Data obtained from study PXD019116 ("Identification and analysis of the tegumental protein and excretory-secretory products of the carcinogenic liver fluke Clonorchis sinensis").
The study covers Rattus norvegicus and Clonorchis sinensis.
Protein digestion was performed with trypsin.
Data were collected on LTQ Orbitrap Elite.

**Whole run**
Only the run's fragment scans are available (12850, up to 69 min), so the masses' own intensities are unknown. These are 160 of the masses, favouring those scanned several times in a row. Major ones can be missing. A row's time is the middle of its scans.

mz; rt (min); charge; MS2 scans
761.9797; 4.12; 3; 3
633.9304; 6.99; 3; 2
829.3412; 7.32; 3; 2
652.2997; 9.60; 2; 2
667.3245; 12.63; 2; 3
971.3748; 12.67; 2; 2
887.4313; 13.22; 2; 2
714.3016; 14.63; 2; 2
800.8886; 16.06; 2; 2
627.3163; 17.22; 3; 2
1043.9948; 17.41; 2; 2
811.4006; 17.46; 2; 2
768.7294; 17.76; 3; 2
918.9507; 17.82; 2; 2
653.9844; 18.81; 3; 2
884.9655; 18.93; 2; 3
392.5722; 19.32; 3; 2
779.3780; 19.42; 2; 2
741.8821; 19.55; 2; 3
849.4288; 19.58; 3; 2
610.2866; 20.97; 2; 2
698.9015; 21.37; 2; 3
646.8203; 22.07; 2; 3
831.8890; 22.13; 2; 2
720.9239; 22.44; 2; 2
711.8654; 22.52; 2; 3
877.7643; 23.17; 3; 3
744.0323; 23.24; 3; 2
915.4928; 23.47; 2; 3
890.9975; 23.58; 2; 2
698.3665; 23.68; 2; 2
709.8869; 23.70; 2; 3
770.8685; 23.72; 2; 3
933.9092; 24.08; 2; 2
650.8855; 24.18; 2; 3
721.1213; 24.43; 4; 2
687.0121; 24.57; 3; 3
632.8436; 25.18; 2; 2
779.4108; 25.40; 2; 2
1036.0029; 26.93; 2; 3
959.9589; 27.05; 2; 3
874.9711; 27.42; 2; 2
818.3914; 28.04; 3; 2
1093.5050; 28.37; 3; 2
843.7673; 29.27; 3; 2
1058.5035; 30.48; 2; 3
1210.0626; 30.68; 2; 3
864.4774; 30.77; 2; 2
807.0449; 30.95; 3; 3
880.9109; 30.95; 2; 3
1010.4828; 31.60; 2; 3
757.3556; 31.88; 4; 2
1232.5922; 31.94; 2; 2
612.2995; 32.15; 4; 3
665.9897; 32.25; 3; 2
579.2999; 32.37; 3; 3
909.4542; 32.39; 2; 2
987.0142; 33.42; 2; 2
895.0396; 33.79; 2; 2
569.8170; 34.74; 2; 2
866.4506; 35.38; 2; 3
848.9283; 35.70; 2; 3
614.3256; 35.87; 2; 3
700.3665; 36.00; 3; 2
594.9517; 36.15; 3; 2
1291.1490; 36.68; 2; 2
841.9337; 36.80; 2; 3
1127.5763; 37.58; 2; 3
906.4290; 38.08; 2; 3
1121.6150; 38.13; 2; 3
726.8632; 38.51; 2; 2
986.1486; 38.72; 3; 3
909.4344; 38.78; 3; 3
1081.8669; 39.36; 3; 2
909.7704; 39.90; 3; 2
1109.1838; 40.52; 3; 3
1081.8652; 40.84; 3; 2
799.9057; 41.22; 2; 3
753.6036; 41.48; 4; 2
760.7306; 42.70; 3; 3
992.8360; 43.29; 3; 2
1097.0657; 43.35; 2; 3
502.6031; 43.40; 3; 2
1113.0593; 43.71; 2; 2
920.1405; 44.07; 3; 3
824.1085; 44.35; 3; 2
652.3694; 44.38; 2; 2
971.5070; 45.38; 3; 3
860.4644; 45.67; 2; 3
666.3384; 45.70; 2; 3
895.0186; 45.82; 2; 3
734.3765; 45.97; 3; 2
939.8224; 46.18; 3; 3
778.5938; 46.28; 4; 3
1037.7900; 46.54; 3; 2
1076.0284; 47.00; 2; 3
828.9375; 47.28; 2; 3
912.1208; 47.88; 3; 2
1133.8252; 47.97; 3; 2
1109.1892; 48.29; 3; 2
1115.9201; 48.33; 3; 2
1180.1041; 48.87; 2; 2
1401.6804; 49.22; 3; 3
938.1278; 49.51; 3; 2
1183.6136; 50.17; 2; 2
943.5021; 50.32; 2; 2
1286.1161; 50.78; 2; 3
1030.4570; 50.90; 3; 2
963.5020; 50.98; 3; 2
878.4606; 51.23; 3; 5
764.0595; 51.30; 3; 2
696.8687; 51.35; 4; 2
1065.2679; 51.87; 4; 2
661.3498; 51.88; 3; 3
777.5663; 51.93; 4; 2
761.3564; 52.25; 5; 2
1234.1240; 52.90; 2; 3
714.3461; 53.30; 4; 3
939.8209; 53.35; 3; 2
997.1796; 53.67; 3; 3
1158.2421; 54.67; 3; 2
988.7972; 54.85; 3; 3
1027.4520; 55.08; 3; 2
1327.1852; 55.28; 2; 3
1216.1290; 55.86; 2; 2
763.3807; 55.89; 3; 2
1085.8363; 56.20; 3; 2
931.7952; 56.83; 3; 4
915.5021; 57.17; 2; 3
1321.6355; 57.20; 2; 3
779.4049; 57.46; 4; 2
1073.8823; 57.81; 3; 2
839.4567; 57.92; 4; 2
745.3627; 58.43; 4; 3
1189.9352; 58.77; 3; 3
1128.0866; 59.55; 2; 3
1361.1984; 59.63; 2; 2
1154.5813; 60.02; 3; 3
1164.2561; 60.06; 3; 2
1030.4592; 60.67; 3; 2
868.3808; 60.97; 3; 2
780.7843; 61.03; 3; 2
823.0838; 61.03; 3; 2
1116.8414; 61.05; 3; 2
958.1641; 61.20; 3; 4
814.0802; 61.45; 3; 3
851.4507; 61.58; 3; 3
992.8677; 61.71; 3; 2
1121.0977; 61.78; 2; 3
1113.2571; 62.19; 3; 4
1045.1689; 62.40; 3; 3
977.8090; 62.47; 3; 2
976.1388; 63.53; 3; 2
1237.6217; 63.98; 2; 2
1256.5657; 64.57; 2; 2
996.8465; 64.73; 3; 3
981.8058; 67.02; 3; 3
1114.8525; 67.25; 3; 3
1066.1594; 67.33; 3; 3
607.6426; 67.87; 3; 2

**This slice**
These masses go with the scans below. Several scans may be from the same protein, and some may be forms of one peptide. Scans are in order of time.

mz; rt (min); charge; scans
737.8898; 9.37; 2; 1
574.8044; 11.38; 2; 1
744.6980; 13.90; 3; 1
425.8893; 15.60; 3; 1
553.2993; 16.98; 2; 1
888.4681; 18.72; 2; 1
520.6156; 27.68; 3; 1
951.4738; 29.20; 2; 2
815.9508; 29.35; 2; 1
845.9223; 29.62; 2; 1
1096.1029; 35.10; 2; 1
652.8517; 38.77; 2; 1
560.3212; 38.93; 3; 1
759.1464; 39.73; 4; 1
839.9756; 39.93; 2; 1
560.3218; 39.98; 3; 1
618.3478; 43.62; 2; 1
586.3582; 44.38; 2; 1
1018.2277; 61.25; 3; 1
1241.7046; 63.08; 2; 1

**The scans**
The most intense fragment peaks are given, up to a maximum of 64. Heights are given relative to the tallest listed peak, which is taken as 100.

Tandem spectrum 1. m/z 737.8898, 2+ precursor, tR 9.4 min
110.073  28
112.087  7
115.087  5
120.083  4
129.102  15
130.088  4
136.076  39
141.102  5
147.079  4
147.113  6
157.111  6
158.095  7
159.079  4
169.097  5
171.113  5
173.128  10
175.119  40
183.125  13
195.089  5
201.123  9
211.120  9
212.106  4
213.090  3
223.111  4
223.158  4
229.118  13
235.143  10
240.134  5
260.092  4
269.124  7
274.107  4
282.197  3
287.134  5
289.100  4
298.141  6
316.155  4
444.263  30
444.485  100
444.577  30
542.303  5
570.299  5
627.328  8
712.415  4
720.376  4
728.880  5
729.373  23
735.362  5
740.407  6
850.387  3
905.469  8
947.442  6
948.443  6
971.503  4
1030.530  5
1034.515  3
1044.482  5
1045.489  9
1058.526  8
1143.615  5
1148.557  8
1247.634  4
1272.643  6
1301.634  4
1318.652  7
Top hit: RAVNEGLSSGSLER
Estimated confidence: 0.99
Lower-ranked matches: none in contention
Protein: Methylglutaconyl-CoA hydratase (CLF_104011, H2KQI7)
Ions assigned:
y1	175.119
prec-NH3++	729.373
b2-NH3	211.120
y9	905.469
b11	1058.526
y11	1148.557
b6	627.328
y1-NH3	158.095
imm R-NH3	112.087
y13	1318.652
b7	740.407
a5	542.303
y2-NH3	287.134
a11	1030.530
y7	735.362
prec-H2O++	728.880
b5	570.299
a7	712.415
y13-NH3	1301.634
b10	971.503
y12	1247.634
y10	1034.515

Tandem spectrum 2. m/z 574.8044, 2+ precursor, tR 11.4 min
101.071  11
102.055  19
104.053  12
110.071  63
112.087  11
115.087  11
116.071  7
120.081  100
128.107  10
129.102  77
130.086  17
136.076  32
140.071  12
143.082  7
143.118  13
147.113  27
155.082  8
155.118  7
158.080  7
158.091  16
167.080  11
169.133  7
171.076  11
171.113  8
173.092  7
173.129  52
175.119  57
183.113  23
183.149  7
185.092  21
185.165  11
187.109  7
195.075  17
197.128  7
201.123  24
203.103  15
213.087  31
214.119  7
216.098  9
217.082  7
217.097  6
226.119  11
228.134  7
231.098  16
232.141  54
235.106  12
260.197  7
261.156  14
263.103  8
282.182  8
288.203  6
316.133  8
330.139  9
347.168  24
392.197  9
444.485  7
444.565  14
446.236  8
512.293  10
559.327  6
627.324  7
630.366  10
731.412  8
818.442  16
Top hit: VTVLNTEMNK
Estimated confidence: 0.65
Lower-ranked matches: none in contention
Protein: Dynein light chain (CSKR_109227, A0A8T1MZY7), if the peptide is right
Ions assigned:
y1-H2O	129.102
a2	173.129
y1	147.113
b2	201.123
b2-H2O	183.113
imm E	102.055
y1-NH3	130.086
y2	261.156
imm M	104.053
y3	392.197
b3-H2O	282.182

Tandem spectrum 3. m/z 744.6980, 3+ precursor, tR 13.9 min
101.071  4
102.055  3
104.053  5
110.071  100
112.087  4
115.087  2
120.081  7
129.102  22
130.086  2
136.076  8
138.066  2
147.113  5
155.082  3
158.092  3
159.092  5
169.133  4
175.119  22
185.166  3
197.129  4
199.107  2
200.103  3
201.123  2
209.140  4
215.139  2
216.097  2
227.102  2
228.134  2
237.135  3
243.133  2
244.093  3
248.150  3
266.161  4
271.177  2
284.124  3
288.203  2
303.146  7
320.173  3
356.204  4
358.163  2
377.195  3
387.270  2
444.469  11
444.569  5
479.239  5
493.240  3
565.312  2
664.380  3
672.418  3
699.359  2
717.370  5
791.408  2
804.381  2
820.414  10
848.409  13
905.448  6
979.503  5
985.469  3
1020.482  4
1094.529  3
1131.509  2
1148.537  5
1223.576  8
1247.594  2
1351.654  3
Top hit: AQRPYTMHVQDNSGMEVIR
Estimated confidence: 0.99
Lower-ranked matches: none in contention
Protein: Phospholipid scramblase (CSKR_102239, A0A8T1MMF4)
Ions assigned:
imm H	110.071
y1	175.119
b7	848.409
a7	820.414
imm Y	136.076
y8	905.448
imm M	104.053
y10	1148.537
b6	717.370
b3	356.204
imm R-NH3	112.087
y9	1020.482
internal HV-CO	209.140
imm Q	101.071
y1-NH3	158.092
imm E	102.055
b8	985.469
internal QD	244.093
b8++	493.240
internal HV	237.135
b2	200.103
y2-NH3	271.177
internal QD-CO	216.097
y11	1247.594
y3	387.270
b6-H2O	699.359
y10-NH3	1131.509
y2	288.203
internal VQ	228.134
y7	791.408
Probably mixed in: HKEDWEVGAYVR [z=2] - b2 266.161, y5 565.312, y6 664.380, y8 979.503, y9 1094.529, y10 1223.576

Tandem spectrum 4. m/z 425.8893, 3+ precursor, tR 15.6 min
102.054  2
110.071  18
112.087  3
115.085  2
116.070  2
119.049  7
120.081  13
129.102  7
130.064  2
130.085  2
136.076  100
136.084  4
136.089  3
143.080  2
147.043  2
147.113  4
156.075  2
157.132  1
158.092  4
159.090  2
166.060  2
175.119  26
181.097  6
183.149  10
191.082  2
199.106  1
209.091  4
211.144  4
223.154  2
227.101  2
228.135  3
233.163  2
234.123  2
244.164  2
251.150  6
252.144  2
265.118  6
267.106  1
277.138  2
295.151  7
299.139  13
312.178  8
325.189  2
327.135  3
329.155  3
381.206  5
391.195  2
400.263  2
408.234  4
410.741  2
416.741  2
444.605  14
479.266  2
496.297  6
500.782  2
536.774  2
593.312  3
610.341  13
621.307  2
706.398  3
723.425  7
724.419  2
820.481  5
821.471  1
Top hit: YYEPLNALHR
Estimated confidence: 0.99
Lower-ranked matches: none in contention
Protein: ATP synthase subunit b (CLF_104669, G7YC28)
Ions assigned:
imm Y	136.076
y1	175.119
imm H	110.071
a2	299.139
y5	610.341
internal PL-CO	183.149
y2	312.178
y6	723.425
y2-NH3	295.151
y4	496.297
internal LH	251.150
y7	820.481
internal EP-H2O	209.091
y1-NH3	158.092
internal PL	211.144
y3-NH3	408.234
imm R-NH3	112.087
internal LN	228.135
y6-NH3	706.398
y5-NH3	593.312
b2	327.135
internal PLN	325.189
internal LH-CO	223.154
internal EP	227.101
y7++	410.741
y4-NH3	479.266
imm E	102.054
internal EP-CO	199.106

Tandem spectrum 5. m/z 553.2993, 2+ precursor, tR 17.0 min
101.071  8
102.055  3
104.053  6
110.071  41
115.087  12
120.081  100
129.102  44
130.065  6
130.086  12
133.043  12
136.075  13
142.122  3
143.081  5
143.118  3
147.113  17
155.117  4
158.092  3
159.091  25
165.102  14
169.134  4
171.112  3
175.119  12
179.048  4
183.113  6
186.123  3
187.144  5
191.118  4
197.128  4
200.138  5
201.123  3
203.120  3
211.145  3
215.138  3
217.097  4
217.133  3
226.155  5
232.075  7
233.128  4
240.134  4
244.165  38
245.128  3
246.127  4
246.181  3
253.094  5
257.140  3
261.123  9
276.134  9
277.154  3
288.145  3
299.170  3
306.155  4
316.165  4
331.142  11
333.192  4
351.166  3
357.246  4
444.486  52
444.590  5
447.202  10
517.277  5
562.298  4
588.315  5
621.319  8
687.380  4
Top hit: AAFQVAC[Carbamidomethyl]LPK at M+1
Estimated confidence: 0.80
Lower-ranked matches: AAFQ[Deamidated]VAC[Carbamidomethyl]LPK (prob. 0.20)
Protein: 2-iminobutanoate/2-iminopropanoate deaminase (CSKR_103824, A0A3R7FDG9)
Ions assigned for the leading candidate:
imm F	120.081
y1-H2O	129.102
y2	244.165
y1	147.113
a2	115.087
imm C(cam)	133.043
y1-NH3	130.086
internal VAC[Carbamidomethyl]	331.142
imm Q	101.071
b6	588.315
b2	143.081
y2-H2O	226.155
b5	517.277
y3	357.246
y6	687.380
internal QVA	299.170

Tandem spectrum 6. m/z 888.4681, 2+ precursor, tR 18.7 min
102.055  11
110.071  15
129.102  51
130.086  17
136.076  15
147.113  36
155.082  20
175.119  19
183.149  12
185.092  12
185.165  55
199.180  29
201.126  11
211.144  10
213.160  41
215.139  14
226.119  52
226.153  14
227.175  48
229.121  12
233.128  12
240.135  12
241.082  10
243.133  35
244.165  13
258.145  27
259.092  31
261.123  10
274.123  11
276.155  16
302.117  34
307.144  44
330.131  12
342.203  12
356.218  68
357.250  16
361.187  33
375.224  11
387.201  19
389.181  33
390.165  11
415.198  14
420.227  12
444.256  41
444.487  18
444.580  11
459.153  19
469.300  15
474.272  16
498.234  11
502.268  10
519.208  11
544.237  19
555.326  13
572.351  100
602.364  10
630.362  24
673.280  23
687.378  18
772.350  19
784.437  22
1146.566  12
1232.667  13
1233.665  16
Top hit: KPGAYLPGPYEEVVEK
Estimated confidence: 0.90
Lower-ranked matches: none in contention
Protein: Major vault protein (CSKR_113524, A0A8T1MF76)
Ions assigned:
y1-H2O	129.102
y1	147.113
y2-H2O	258.145
b6	630.362
b8	784.437
y1-NH3	130.086
y2	276.155
imm Y	136.076
b2	226.153
y10	1146.566
imm E	102.055
y3	375.224
a6	602.364

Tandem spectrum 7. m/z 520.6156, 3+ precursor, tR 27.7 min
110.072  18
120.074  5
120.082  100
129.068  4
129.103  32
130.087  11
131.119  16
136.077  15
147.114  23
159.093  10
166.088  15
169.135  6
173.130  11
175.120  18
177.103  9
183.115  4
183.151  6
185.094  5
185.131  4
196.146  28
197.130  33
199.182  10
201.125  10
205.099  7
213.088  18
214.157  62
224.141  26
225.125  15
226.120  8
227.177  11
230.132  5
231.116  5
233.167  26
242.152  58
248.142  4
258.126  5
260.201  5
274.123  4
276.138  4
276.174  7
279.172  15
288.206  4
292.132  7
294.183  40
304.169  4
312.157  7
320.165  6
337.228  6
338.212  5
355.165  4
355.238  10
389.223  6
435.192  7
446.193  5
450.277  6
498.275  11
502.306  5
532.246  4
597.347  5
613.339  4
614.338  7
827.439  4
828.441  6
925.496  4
Top hit: none found

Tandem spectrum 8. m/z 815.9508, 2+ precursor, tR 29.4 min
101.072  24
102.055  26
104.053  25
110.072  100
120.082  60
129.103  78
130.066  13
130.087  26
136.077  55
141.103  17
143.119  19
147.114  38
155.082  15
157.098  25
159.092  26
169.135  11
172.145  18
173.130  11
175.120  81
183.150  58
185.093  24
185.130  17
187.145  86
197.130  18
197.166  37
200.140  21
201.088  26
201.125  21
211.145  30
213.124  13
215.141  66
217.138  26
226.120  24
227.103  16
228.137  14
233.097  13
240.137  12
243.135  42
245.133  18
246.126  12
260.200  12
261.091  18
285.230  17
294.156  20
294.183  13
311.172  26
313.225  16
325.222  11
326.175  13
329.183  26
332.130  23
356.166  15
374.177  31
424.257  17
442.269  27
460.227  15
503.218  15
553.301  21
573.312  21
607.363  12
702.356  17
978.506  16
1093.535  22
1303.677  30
Top hit: TLIPLDQNEGIYVR
Estimated confidence: 0.90
Lower-ranked matches: none in contention
Protein: Major vault protein (CSKR_113524, A0A8T1MF76)
Ions assigned:
a2	187.145
y1	175.120
b2	215.141
imm Y	136.077
y11	1303.677
imm E	102.055
imm Q	101.072
y9	1093.535
b2-H2O	197.130
y8	978.506
internal PLD	326.175
y5	607.363

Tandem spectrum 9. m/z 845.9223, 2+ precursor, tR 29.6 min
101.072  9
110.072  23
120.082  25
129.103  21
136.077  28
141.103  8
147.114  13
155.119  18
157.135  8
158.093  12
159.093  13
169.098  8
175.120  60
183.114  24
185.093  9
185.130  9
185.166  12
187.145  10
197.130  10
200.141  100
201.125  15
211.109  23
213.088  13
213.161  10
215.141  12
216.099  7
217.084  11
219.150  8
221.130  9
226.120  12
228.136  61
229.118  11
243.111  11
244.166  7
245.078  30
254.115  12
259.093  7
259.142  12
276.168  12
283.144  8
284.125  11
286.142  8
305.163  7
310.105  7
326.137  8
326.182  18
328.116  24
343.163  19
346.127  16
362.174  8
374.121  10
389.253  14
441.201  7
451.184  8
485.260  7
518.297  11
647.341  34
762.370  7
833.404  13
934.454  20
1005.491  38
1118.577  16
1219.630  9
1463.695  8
Top hit: NLDETIATADEEITR
Estimated confidence: 0.99
Lower-ranked matches: none in contention
Protein: ATP synthase subunit b (CLF_104669, G7YC28)
Ions assigned:
a2	200.141
b2	228.136
y1	175.120
y9	1005.491
y5	647.341
internal DE	245.078
internal DET-H2O	328.116
b2-NH3	211.109
y8	934.454
b3	343.163
internal DET	346.127
y10	1118.577
internal LD-CO	201.125
y3	389.253
y7	833.404
internal TI	215.141
y2	276.168
y1-NH3	158.093
y2-NH3	259.142
y4	518.297
internal LD	229.118
internal DE-CO	217.084
internal DEE	374.121
internal TI-CO	187.145
internal TI-H2O	197.130
y11	1219.630
internal IA	185.130
internal IA-CO	157.135
b3-NH3	326.137
y13	1463.695
y6	762.370
internal EE	259.093

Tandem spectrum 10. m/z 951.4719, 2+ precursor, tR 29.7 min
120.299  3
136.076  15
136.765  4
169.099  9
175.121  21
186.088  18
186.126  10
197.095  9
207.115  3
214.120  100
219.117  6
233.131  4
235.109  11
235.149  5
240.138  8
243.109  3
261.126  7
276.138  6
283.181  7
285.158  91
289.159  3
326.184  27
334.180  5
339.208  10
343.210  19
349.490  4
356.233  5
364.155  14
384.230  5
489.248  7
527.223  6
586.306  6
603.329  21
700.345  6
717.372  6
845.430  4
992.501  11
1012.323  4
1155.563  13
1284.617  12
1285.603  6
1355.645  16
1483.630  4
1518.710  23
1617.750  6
Top hit: VNAVYAEYFQNPYPAR
Estimated confidence: 0.99
Lower-ranked matches: none in contention
Protein: 2-iminobutanoate/2-iminopropanoate deaminase (CSKR_103824, A0A3R7FDG9)
Ions assigned:
b2	214.120
b3	285.158
y3-NH3	326.184
y12	1518.710
y1	175.121
y5	603.329
y3	343.210
internal NA	186.088
y11	1355.645
imm Y	136.076
internal YAE	364.155
y9	1155.563
y10	1284.617
internal YA	235.109
y8	992.501
a2	186.126
b2-NH3	197.095
internal PA	169.099
internal PY	261.126
y4-NH3	489.248
y6-NH3	700.345
y5-NH3	586.306
y6	717.372
internal FQ	276.138
internal AVY	334.180
b4	384.230
a4	356.233
y7	845.430
internal PY-CO	233.131
internal QN	243.109
internal YA-CO	207.115

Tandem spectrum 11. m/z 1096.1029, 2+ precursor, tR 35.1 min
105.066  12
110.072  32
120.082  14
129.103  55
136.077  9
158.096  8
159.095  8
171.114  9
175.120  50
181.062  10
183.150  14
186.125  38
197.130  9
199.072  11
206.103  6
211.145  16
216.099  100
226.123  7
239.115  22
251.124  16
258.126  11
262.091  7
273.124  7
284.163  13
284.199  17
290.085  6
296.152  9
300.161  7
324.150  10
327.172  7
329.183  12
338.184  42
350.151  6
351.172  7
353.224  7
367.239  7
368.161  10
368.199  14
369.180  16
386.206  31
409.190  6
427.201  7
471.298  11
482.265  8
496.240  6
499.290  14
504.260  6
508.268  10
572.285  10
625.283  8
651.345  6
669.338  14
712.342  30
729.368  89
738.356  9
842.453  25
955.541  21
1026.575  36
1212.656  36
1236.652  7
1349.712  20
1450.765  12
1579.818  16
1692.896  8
Top hit: SQIGLIETHWALLPGAGGSQR
Estimated confidence: 0.99
Lower-ranked matches: none in contention
Protein: Methylglutaconyl-CoA hydratase (CLF_104011, H2KQI7)
Ions assigned:
b2	216.099
y8	729.368
y1	175.120
y11	1026.575
y12	1212.656
imm H	110.072
b4	386.206
y8-NH3	712.342
internal TH	239.115
y10	955.541
internal IGL	284.199
b4-NH3	369.180
y15	1579.818
internal LP	211.145
b4-H2O	368.199
b5	499.290
internal LP-CO	183.150
y14	1450.765
b3	329.183
a5	471.298
b2-NH3	199.072
internal WA	258.126
internal HWAL	508.268
internal ETH	368.161
internal HW	324.150
internal IG	171.114
internal HW-CO	296.152
b5-NH3	482.265
y16	1692.896
imm W	159.095
y1-NH3	158.096
b11	1236.652
internal GSQ	273.124
y5	504.260
internal ETH-H2O	350.151

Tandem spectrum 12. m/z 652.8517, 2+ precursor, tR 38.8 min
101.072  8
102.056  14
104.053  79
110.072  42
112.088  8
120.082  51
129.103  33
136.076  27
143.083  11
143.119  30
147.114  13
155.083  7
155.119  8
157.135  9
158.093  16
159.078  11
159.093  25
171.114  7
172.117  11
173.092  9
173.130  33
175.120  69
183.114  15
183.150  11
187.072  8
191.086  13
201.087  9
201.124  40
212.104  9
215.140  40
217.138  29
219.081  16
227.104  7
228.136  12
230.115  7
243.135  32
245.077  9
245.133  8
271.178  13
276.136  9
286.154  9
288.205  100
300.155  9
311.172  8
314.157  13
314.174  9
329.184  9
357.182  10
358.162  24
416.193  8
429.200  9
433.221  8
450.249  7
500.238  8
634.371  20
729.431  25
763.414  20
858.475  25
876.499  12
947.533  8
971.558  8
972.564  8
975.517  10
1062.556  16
Top hit: LEDALEAIFQR
Estimated confidence: 0.99
Lower-ranked matches: none in contention
Protein: Epimerase protein sdr39u1 (CSKR_103576, A0A8T1M7P1)
Ions assigned:
y1	175.120
imm F	120.082
a2	215.140
b2	243.135
b3	358.162
y5	634.371
y6	763.414
y1-NH3	158.093
y9	1062.556
imm E	102.056
y7	876.499
y2-NH3	286.154
internal DAL	300.155
internal ALE	314.174
b4	429.200
imm R-NH3	112.088
y8	947.533
y3-NH3	433.221
imm Q	101.072
y3	450.249

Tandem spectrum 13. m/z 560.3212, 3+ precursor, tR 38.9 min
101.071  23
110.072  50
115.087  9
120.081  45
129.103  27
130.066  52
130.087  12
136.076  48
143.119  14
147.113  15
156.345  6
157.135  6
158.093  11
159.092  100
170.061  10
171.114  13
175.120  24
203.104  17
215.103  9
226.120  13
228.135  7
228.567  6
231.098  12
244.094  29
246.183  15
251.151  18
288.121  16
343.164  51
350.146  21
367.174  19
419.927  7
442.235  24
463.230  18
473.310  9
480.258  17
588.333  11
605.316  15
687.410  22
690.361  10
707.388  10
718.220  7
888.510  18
Top hit: QTHLINWVVDQVVK
Estimated confidence: 0.99
Lower-ranked matches: none in contention
Protein: ATP synthase subunit b (CLF_104669, G7YC28)
Ions assigned:
imm W	159.092
internal VDQ	343.164
imm H	110.072
internal DQ	244.094
y1-H2O	129.103
a1	101.071
y6	687.410
b3-NH3	350.146
b3	367.174
b4-NH3	463.230
internal HL	251.151
b4	480.258
y1	147.113
y2	246.183
y1-NH3	130.087
y5	588.333
b6	707.388
b6-NH3	690.361
y4	473.310
internal VD	215.103
internal IN	228.135

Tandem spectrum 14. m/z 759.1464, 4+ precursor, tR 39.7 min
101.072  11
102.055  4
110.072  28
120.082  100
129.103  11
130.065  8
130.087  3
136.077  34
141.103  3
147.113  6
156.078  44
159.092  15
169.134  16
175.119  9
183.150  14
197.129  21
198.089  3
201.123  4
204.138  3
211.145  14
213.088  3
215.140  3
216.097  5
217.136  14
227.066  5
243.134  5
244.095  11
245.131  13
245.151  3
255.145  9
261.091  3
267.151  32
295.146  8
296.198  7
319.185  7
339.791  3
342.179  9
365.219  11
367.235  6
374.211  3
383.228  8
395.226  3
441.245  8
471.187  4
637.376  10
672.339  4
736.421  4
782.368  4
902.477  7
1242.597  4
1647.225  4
Top hit: FFQDPFPLYPGEHLHGSVQSLPVVSVH
Estimated confidence: 0.60
Lower-ranked matches: none in contention
Protein: Major vault protein (CSKR_113524, A0A8T1MF76), if the peptide is right
Ions assigned:
imm F	120.082
y1	156.078
imm Y	136.077
a2	267.151
imm H	110.072
internal PV	197.129
internal PV-CO	169.134
internal PL	211.145
internal PF-CO	217.136
internal PL-CO	183.150
internal PF	245.131
internal QD	244.095
imm Q	101.072
y6	637.376
y2	255.145
y3	342.179
y4	441.245
b2	295.146
internal PVVS	383.228
internal PVV	296.198
y6++	319.185
imm E	102.055
internal SL	201.123
b6	782.368
internal PLY	374.211
internal DP	213.088

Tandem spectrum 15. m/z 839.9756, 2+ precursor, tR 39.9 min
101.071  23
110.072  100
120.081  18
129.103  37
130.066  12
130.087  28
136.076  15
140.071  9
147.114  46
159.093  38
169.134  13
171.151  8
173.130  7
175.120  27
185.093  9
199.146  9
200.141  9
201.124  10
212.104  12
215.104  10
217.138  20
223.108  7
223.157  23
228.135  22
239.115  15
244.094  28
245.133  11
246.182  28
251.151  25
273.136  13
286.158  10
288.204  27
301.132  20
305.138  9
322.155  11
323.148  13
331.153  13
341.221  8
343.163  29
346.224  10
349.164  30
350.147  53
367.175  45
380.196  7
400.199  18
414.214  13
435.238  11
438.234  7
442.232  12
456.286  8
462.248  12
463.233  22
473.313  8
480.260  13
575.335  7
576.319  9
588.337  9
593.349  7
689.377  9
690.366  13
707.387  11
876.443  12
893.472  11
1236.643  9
Same neutral mass as scan 13, in a different charge state. Recurring here: scan 13's b3, b4, b6, y1, y2, y4 and y5.
Top hit: QTHLINWVVDQVVK
Estimated confidence: 0.99
Lower-ranked matches: none in contention
Protein: ATP synthase subunit b (CLF_104669, G7YC28)
Ions assigned:
imm H	110.072
b3-NH3	350.147
y1	147.114
b3	367.175
imm W	159.093
y1-H2O	129.103
b3-H2O	349.164
internal VDQ	343.163
internal DQ	244.094
y2	246.182
y1-NH3	130.087
internal HL	251.151
a1	101.071
internal HL-CO	223.157
internal IN	228.135
b4-NH3	463.233
internal NW	301.132
internal NWV	400.199
internal TH	239.115
internal NW-CO	273.136
b6-NH3	690.366
b4	480.260
internal INW	414.214
b4-H2O	462.248
internal VVDQ	442.232
b7-NH3	876.443
b2-H2O	212.104
b7	893.472
b6	707.387
internal WV	286.158
internal VD	215.104
b6-H2O	689.377
internal VV	199.146
internal IN-CO	200.141
b5-NH3	576.319
y5	588.337
internal VV-CO	171.151
y4	473.313
y4-NH3	456.286
internal LIN	341.221
b5	593.349
b7-H2O++	438.234
b5-H2O	575.335

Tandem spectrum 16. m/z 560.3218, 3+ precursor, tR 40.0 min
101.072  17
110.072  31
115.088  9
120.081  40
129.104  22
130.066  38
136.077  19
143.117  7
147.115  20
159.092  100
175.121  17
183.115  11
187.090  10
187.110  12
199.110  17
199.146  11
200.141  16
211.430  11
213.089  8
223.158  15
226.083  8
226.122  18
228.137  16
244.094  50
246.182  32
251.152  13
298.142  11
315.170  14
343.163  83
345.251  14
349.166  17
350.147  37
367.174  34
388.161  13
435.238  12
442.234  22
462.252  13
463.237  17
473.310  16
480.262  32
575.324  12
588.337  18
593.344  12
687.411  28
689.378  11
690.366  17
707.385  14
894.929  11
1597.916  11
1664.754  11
The same precursor as scan 13. Shared peaks include scan 13's b3, b4, b6, y1, y2, y4, y5 and y6.
Top hit: QTHLINWVVDQVVK
Estimated confidence: 0.99
Lower-ranked matches: none in contention
Protein: ATP synthase subunit b (CLF_104669, G7YC28)
Ions assigned:
imm W	159.092
internal VDQ	343.163
internal DQ	244.094
b3-NH3	350.147
b3	367.174
y2	246.182
b4	480.262
imm H	110.072
y6	687.411
y1-H2O	129.104
internal VVDQ	442.234
y1	147.115
y5	588.337
b6-NH3	690.366
b4-NH3	463.237
a1	101.072
b3-H2O	349.166
internal IN-CO	200.141
internal IN	228.137
y4	473.310
internal HL-CO	223.158
b6	707.385
y3	345.251
internal HL	251.152
b4-H2O	462.252
b5	593.344
internal VV	199.146
b6-H2O	689.378
b2-NH3	213.089

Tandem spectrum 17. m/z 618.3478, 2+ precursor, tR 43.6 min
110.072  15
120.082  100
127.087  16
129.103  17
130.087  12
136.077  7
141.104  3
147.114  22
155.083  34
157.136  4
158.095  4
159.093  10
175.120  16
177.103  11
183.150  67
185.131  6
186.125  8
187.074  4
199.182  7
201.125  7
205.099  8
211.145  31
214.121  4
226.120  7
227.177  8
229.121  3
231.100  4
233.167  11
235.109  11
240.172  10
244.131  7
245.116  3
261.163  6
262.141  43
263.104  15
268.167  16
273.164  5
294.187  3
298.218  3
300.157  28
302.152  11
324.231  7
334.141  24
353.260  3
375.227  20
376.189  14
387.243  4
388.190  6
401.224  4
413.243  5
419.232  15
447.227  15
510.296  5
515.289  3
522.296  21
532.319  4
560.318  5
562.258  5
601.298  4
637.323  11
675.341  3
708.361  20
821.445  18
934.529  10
Top hit: FGPLLADFLDK
Estimated confidence: 0.99
Lower-ranked matches: none in contention
Protein: ATP synthase subunit b (CLF_104669, G7YC28)
Ions assigned:
imm F	120.082
y2	262.141
internal LAD	300.157
internal ADF	334.141
y1	147.114
y4	522.296
y3	375.227
y6	708.361
y7	821.445
y1-H2O	129.103
internal GPL	268.167
internal LADF	447.227
internal DFL	376.189
y1-NH3	130.087
y5	637.323
b3	302.152
a2	177.103
y8	934.529
b2	205.099
internal PLL	324.231
y2-H2O	244.131
internal PLLAD	510.296
internal LLAD	413.243
y2-NH3	245.116

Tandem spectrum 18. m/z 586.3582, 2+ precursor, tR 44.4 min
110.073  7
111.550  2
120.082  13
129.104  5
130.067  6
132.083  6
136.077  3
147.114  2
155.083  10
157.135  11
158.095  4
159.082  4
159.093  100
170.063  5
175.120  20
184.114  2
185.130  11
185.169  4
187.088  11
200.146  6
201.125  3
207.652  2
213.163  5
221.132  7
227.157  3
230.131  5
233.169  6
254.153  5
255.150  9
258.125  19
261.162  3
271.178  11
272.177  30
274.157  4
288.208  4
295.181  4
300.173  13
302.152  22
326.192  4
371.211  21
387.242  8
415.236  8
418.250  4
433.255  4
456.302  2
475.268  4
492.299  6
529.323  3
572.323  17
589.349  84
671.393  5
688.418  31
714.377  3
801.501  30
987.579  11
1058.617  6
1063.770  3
Top hit: LAWLVPGFIR
Estimated confidence: 0.99
Lower-ranked matches: none in contention
Protein: Dehydrogenase/reductase SDR member 1 (CSKR_104499, A0A8T1M5Q4)
Ions assigned:
imm W	159.093
y5	589.349
y6	688.418
internal WL-CO	272.177
y7	801.501
internal PGF	302.152
b3	371.211
y1	175.120
internal AW	258.125
y5-NH3	572.323
imm F	120.082
internal WL	300.173
a2	157.135
y8	987.579
y2-NH3	271.178
b2	185.130
internal PG	155.083
internal PGFI	415.236
y9	1058.617
y4	492.299
y6-NH3	671.393
internal VPG	254.153
internal AW-CO	230.131
y2	288.208
y3-NH3	418.250
y5++	295.181
y4-NH3	475.268
y1-NH3	158.095
internal FI	261.162

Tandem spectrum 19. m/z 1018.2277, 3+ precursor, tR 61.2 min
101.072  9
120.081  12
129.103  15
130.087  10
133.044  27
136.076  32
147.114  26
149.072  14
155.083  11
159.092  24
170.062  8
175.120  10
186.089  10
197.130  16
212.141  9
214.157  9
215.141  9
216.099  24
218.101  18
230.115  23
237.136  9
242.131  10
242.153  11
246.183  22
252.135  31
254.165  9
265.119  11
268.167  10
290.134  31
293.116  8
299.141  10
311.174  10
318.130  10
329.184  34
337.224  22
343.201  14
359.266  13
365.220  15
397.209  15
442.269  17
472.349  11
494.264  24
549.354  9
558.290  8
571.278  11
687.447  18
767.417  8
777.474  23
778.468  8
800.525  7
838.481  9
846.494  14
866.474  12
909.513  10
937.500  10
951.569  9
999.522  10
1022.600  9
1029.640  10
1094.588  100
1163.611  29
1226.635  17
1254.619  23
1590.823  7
Top hit: WMPRPVVLDC[Carbamidomethyl]PPGLEYLTQISQLLVK
Estimated confidence: 0.99
Lower-ranked matches: none in contention
Protein: Phospholipid scramblase (CSKR_102239, A0A8T1MMF4)
Ions assigned:
b9	1094.588
internal QIS	329.184
imm Y	136.076
a2	290.134
internal PPG	252.135
imm C(cam)	133.044
y1	147.114
imm W	159.092
internal PPGLE	494.264
b10	1254.619
y2	246.183
y6	687.447
internal ISQL	442.269
y1-H2O	129.103
internal PPGL	365.220
internal PGLE	397.209
internal LTQ	343.201
y3	359.266
b7	866.474
y4	472.349
b4	571.278
y9	1029.640
y1-NH3	130.087
b2	318.130
internal PGL	268.167
internal QIS-H2O	311.174
a7	838.481
imm Q	101.072
internal PRPVV	549.354
b6	767.417
y7	800.525

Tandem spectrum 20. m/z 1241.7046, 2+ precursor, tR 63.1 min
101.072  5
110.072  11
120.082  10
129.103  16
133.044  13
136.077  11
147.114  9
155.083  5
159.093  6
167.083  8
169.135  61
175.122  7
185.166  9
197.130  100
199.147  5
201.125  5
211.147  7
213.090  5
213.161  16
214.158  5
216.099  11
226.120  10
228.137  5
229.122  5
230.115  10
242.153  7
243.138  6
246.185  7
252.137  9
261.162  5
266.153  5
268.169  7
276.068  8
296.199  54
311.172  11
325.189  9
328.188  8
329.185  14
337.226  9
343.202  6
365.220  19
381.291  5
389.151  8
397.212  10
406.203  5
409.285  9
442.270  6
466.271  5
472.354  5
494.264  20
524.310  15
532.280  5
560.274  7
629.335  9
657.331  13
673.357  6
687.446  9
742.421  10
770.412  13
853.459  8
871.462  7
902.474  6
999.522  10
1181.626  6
Relative to scan 19, this peptide measures about 570.27 Da lighter. The peaks in common include scan 19's y1, y2, y4 and y6. Shifted by that mass: that scan's b7 to 296.199 (b3 here), b9 to 524.310 (b5 here).
Top hit: PVVLDC[Carbamidomethyl]PPGLEYLTQISQLLVK
Estimated confidence: 0.90
Lower-ranked matches: none in contention
Protein: Phospholipid scramblase (CSKR_102239, A0A8T1MMF4)
Ions assigned:
b2	197.130
a2	169.135
b3	296.199
internal PPGLE	494.264
internal PPGL	365.220
y1-H2O	129.103
b5	524.310
internal QIS	329.185
imm C(cam)	133.044
internal PPGLEY	657.331
internal QIS-H2O	311.172
imm Y	136.077
internal PGLE	397.212
y1	147.114
b4	409.285
y6	687.446
internal LTQ-H2O	325.189
internal PPG	252.137
internal VLD	328.188
internal LDC[Carbamidomethyl]	389.151
y2	246.185
internal PGL	268.169
internal PGLEY	560.274
internal LTQ	343.202
internal ISQL	442.270
internal PGLEYL	673.357
internal LEY	406.203
y4	472.354
a4	381.291
imm Q	101.072

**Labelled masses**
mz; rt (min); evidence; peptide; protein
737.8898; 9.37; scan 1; RAVNEGLSSGSLER; Methylglutaconyl-CoA hydratase (H2KQI7)
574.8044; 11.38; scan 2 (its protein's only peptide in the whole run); VTVLNTEMNK (uncertain); Dynein light chain (A0A8T1MZY7), if the peptide is right (rests on one peptide)
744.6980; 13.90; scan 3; AQRPYTMHVQDNSGMEVIR; Phospholipid scramblase (A0A8T1MMF4)
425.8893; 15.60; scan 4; YYEPLNALHR; ATP synthase subunit b (G7YC28)
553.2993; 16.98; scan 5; AAFQVAC[Carbamidomethyl]LPK at M+1 (uncertain); 2-iminobutanoate/2-iminopropanoate deaminase (A0A3R7FDG9)
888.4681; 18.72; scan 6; KPGAYLPGPYEEVVEK; Major vault protein (A0A8T1MF76)
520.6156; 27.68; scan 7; unlabelled; -
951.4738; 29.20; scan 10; VNAVYAEYFQNPYPAR; 2-iminobutanoate/2-iminopropanoate deaminase (A0A3R7FDG9)
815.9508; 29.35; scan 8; TLIPLDQNEGIYVR; Major vault protein (A0A8T1MF76)
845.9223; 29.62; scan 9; NLDETIATADEEITR; ATP synthase subunit b (G7YC28)
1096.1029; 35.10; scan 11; SQIGLIETHWALLPGAGGSQR; Methylglutaconyl-CoA hydratase (H2KQI7)
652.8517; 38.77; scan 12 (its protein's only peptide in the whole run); LEDALEAIFQR; Epimerase protein sdr39u1 (A0A8T1M7P1) (rests on one peptide)
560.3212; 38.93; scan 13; QTHLINWVVDQVVK; ATP synthase subunit b (G7YC28)
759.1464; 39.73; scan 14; FFQDPFPLYPGEHLHGSVQSLPVVSVH (uncertain); Major vault protein (A0A8T1MF76), if the peptide is right
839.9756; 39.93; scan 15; QTHLINWVVDQVVK; ATP synthase subunit b (G7YC28)
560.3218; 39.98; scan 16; QTHLINWVVDQVVK; ATP synthase subunit b (G7YC28)
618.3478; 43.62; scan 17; FGPLLADFLDK; ATP synthase subunit b (G7YC28)
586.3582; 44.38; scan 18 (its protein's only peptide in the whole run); LAWLVPGFIR; Dehydrogenase/reductase SDR member 1 (A0A8T1M5Q4) (rests on one peptide)
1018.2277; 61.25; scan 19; WMPRPVVLDC[Carbamidomethyl]PPGLEYLTQISQLLVK; Phospholipid scramblase (A0A8T1MMF4)
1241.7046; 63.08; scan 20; PVVLDC[Carbamidomethyl]PPGLEYLTQISQLLVK; Phospholipid scramblase (A0A8T1MMF4)

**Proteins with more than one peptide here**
- Scans 1 and 11: 2 peptides of Methylglutaconyl-CoA hydratase (CLF_104011, H2KQI7). These scans cover residues 187-207 and 280-293 of its 329 residues.
- Scans 3, 19 and 20: 3 peptides of Phospholipid scramblase (CSKR_102239, A0A8T1MMF4). These scans cover residues 126-151 and 196-214 of its 362 residues.
- Scans 4, 9, 13, 15, 16 and 17: 4 peptides of ATP synthase subunit b (CLF_104669, G7YC28). These scans cover residues 184-194, 204-228 and 281-294 of its 325 residues.
- Scans 5 and 10: 2 peptides of 2-iminobutanoate/2-iminopropanoate deaminase (CSKR_103824, A0A3R7FDG9). These scans cover residues 92-117 of its 135 residues.
- Scans 6 and 8: 2 peptides of Major vault protein (CSKR_113524, A0A8T1MF76). These scans cover residues 203-218 and 390-403 of its 895 residues. Scan 14 may belong here too.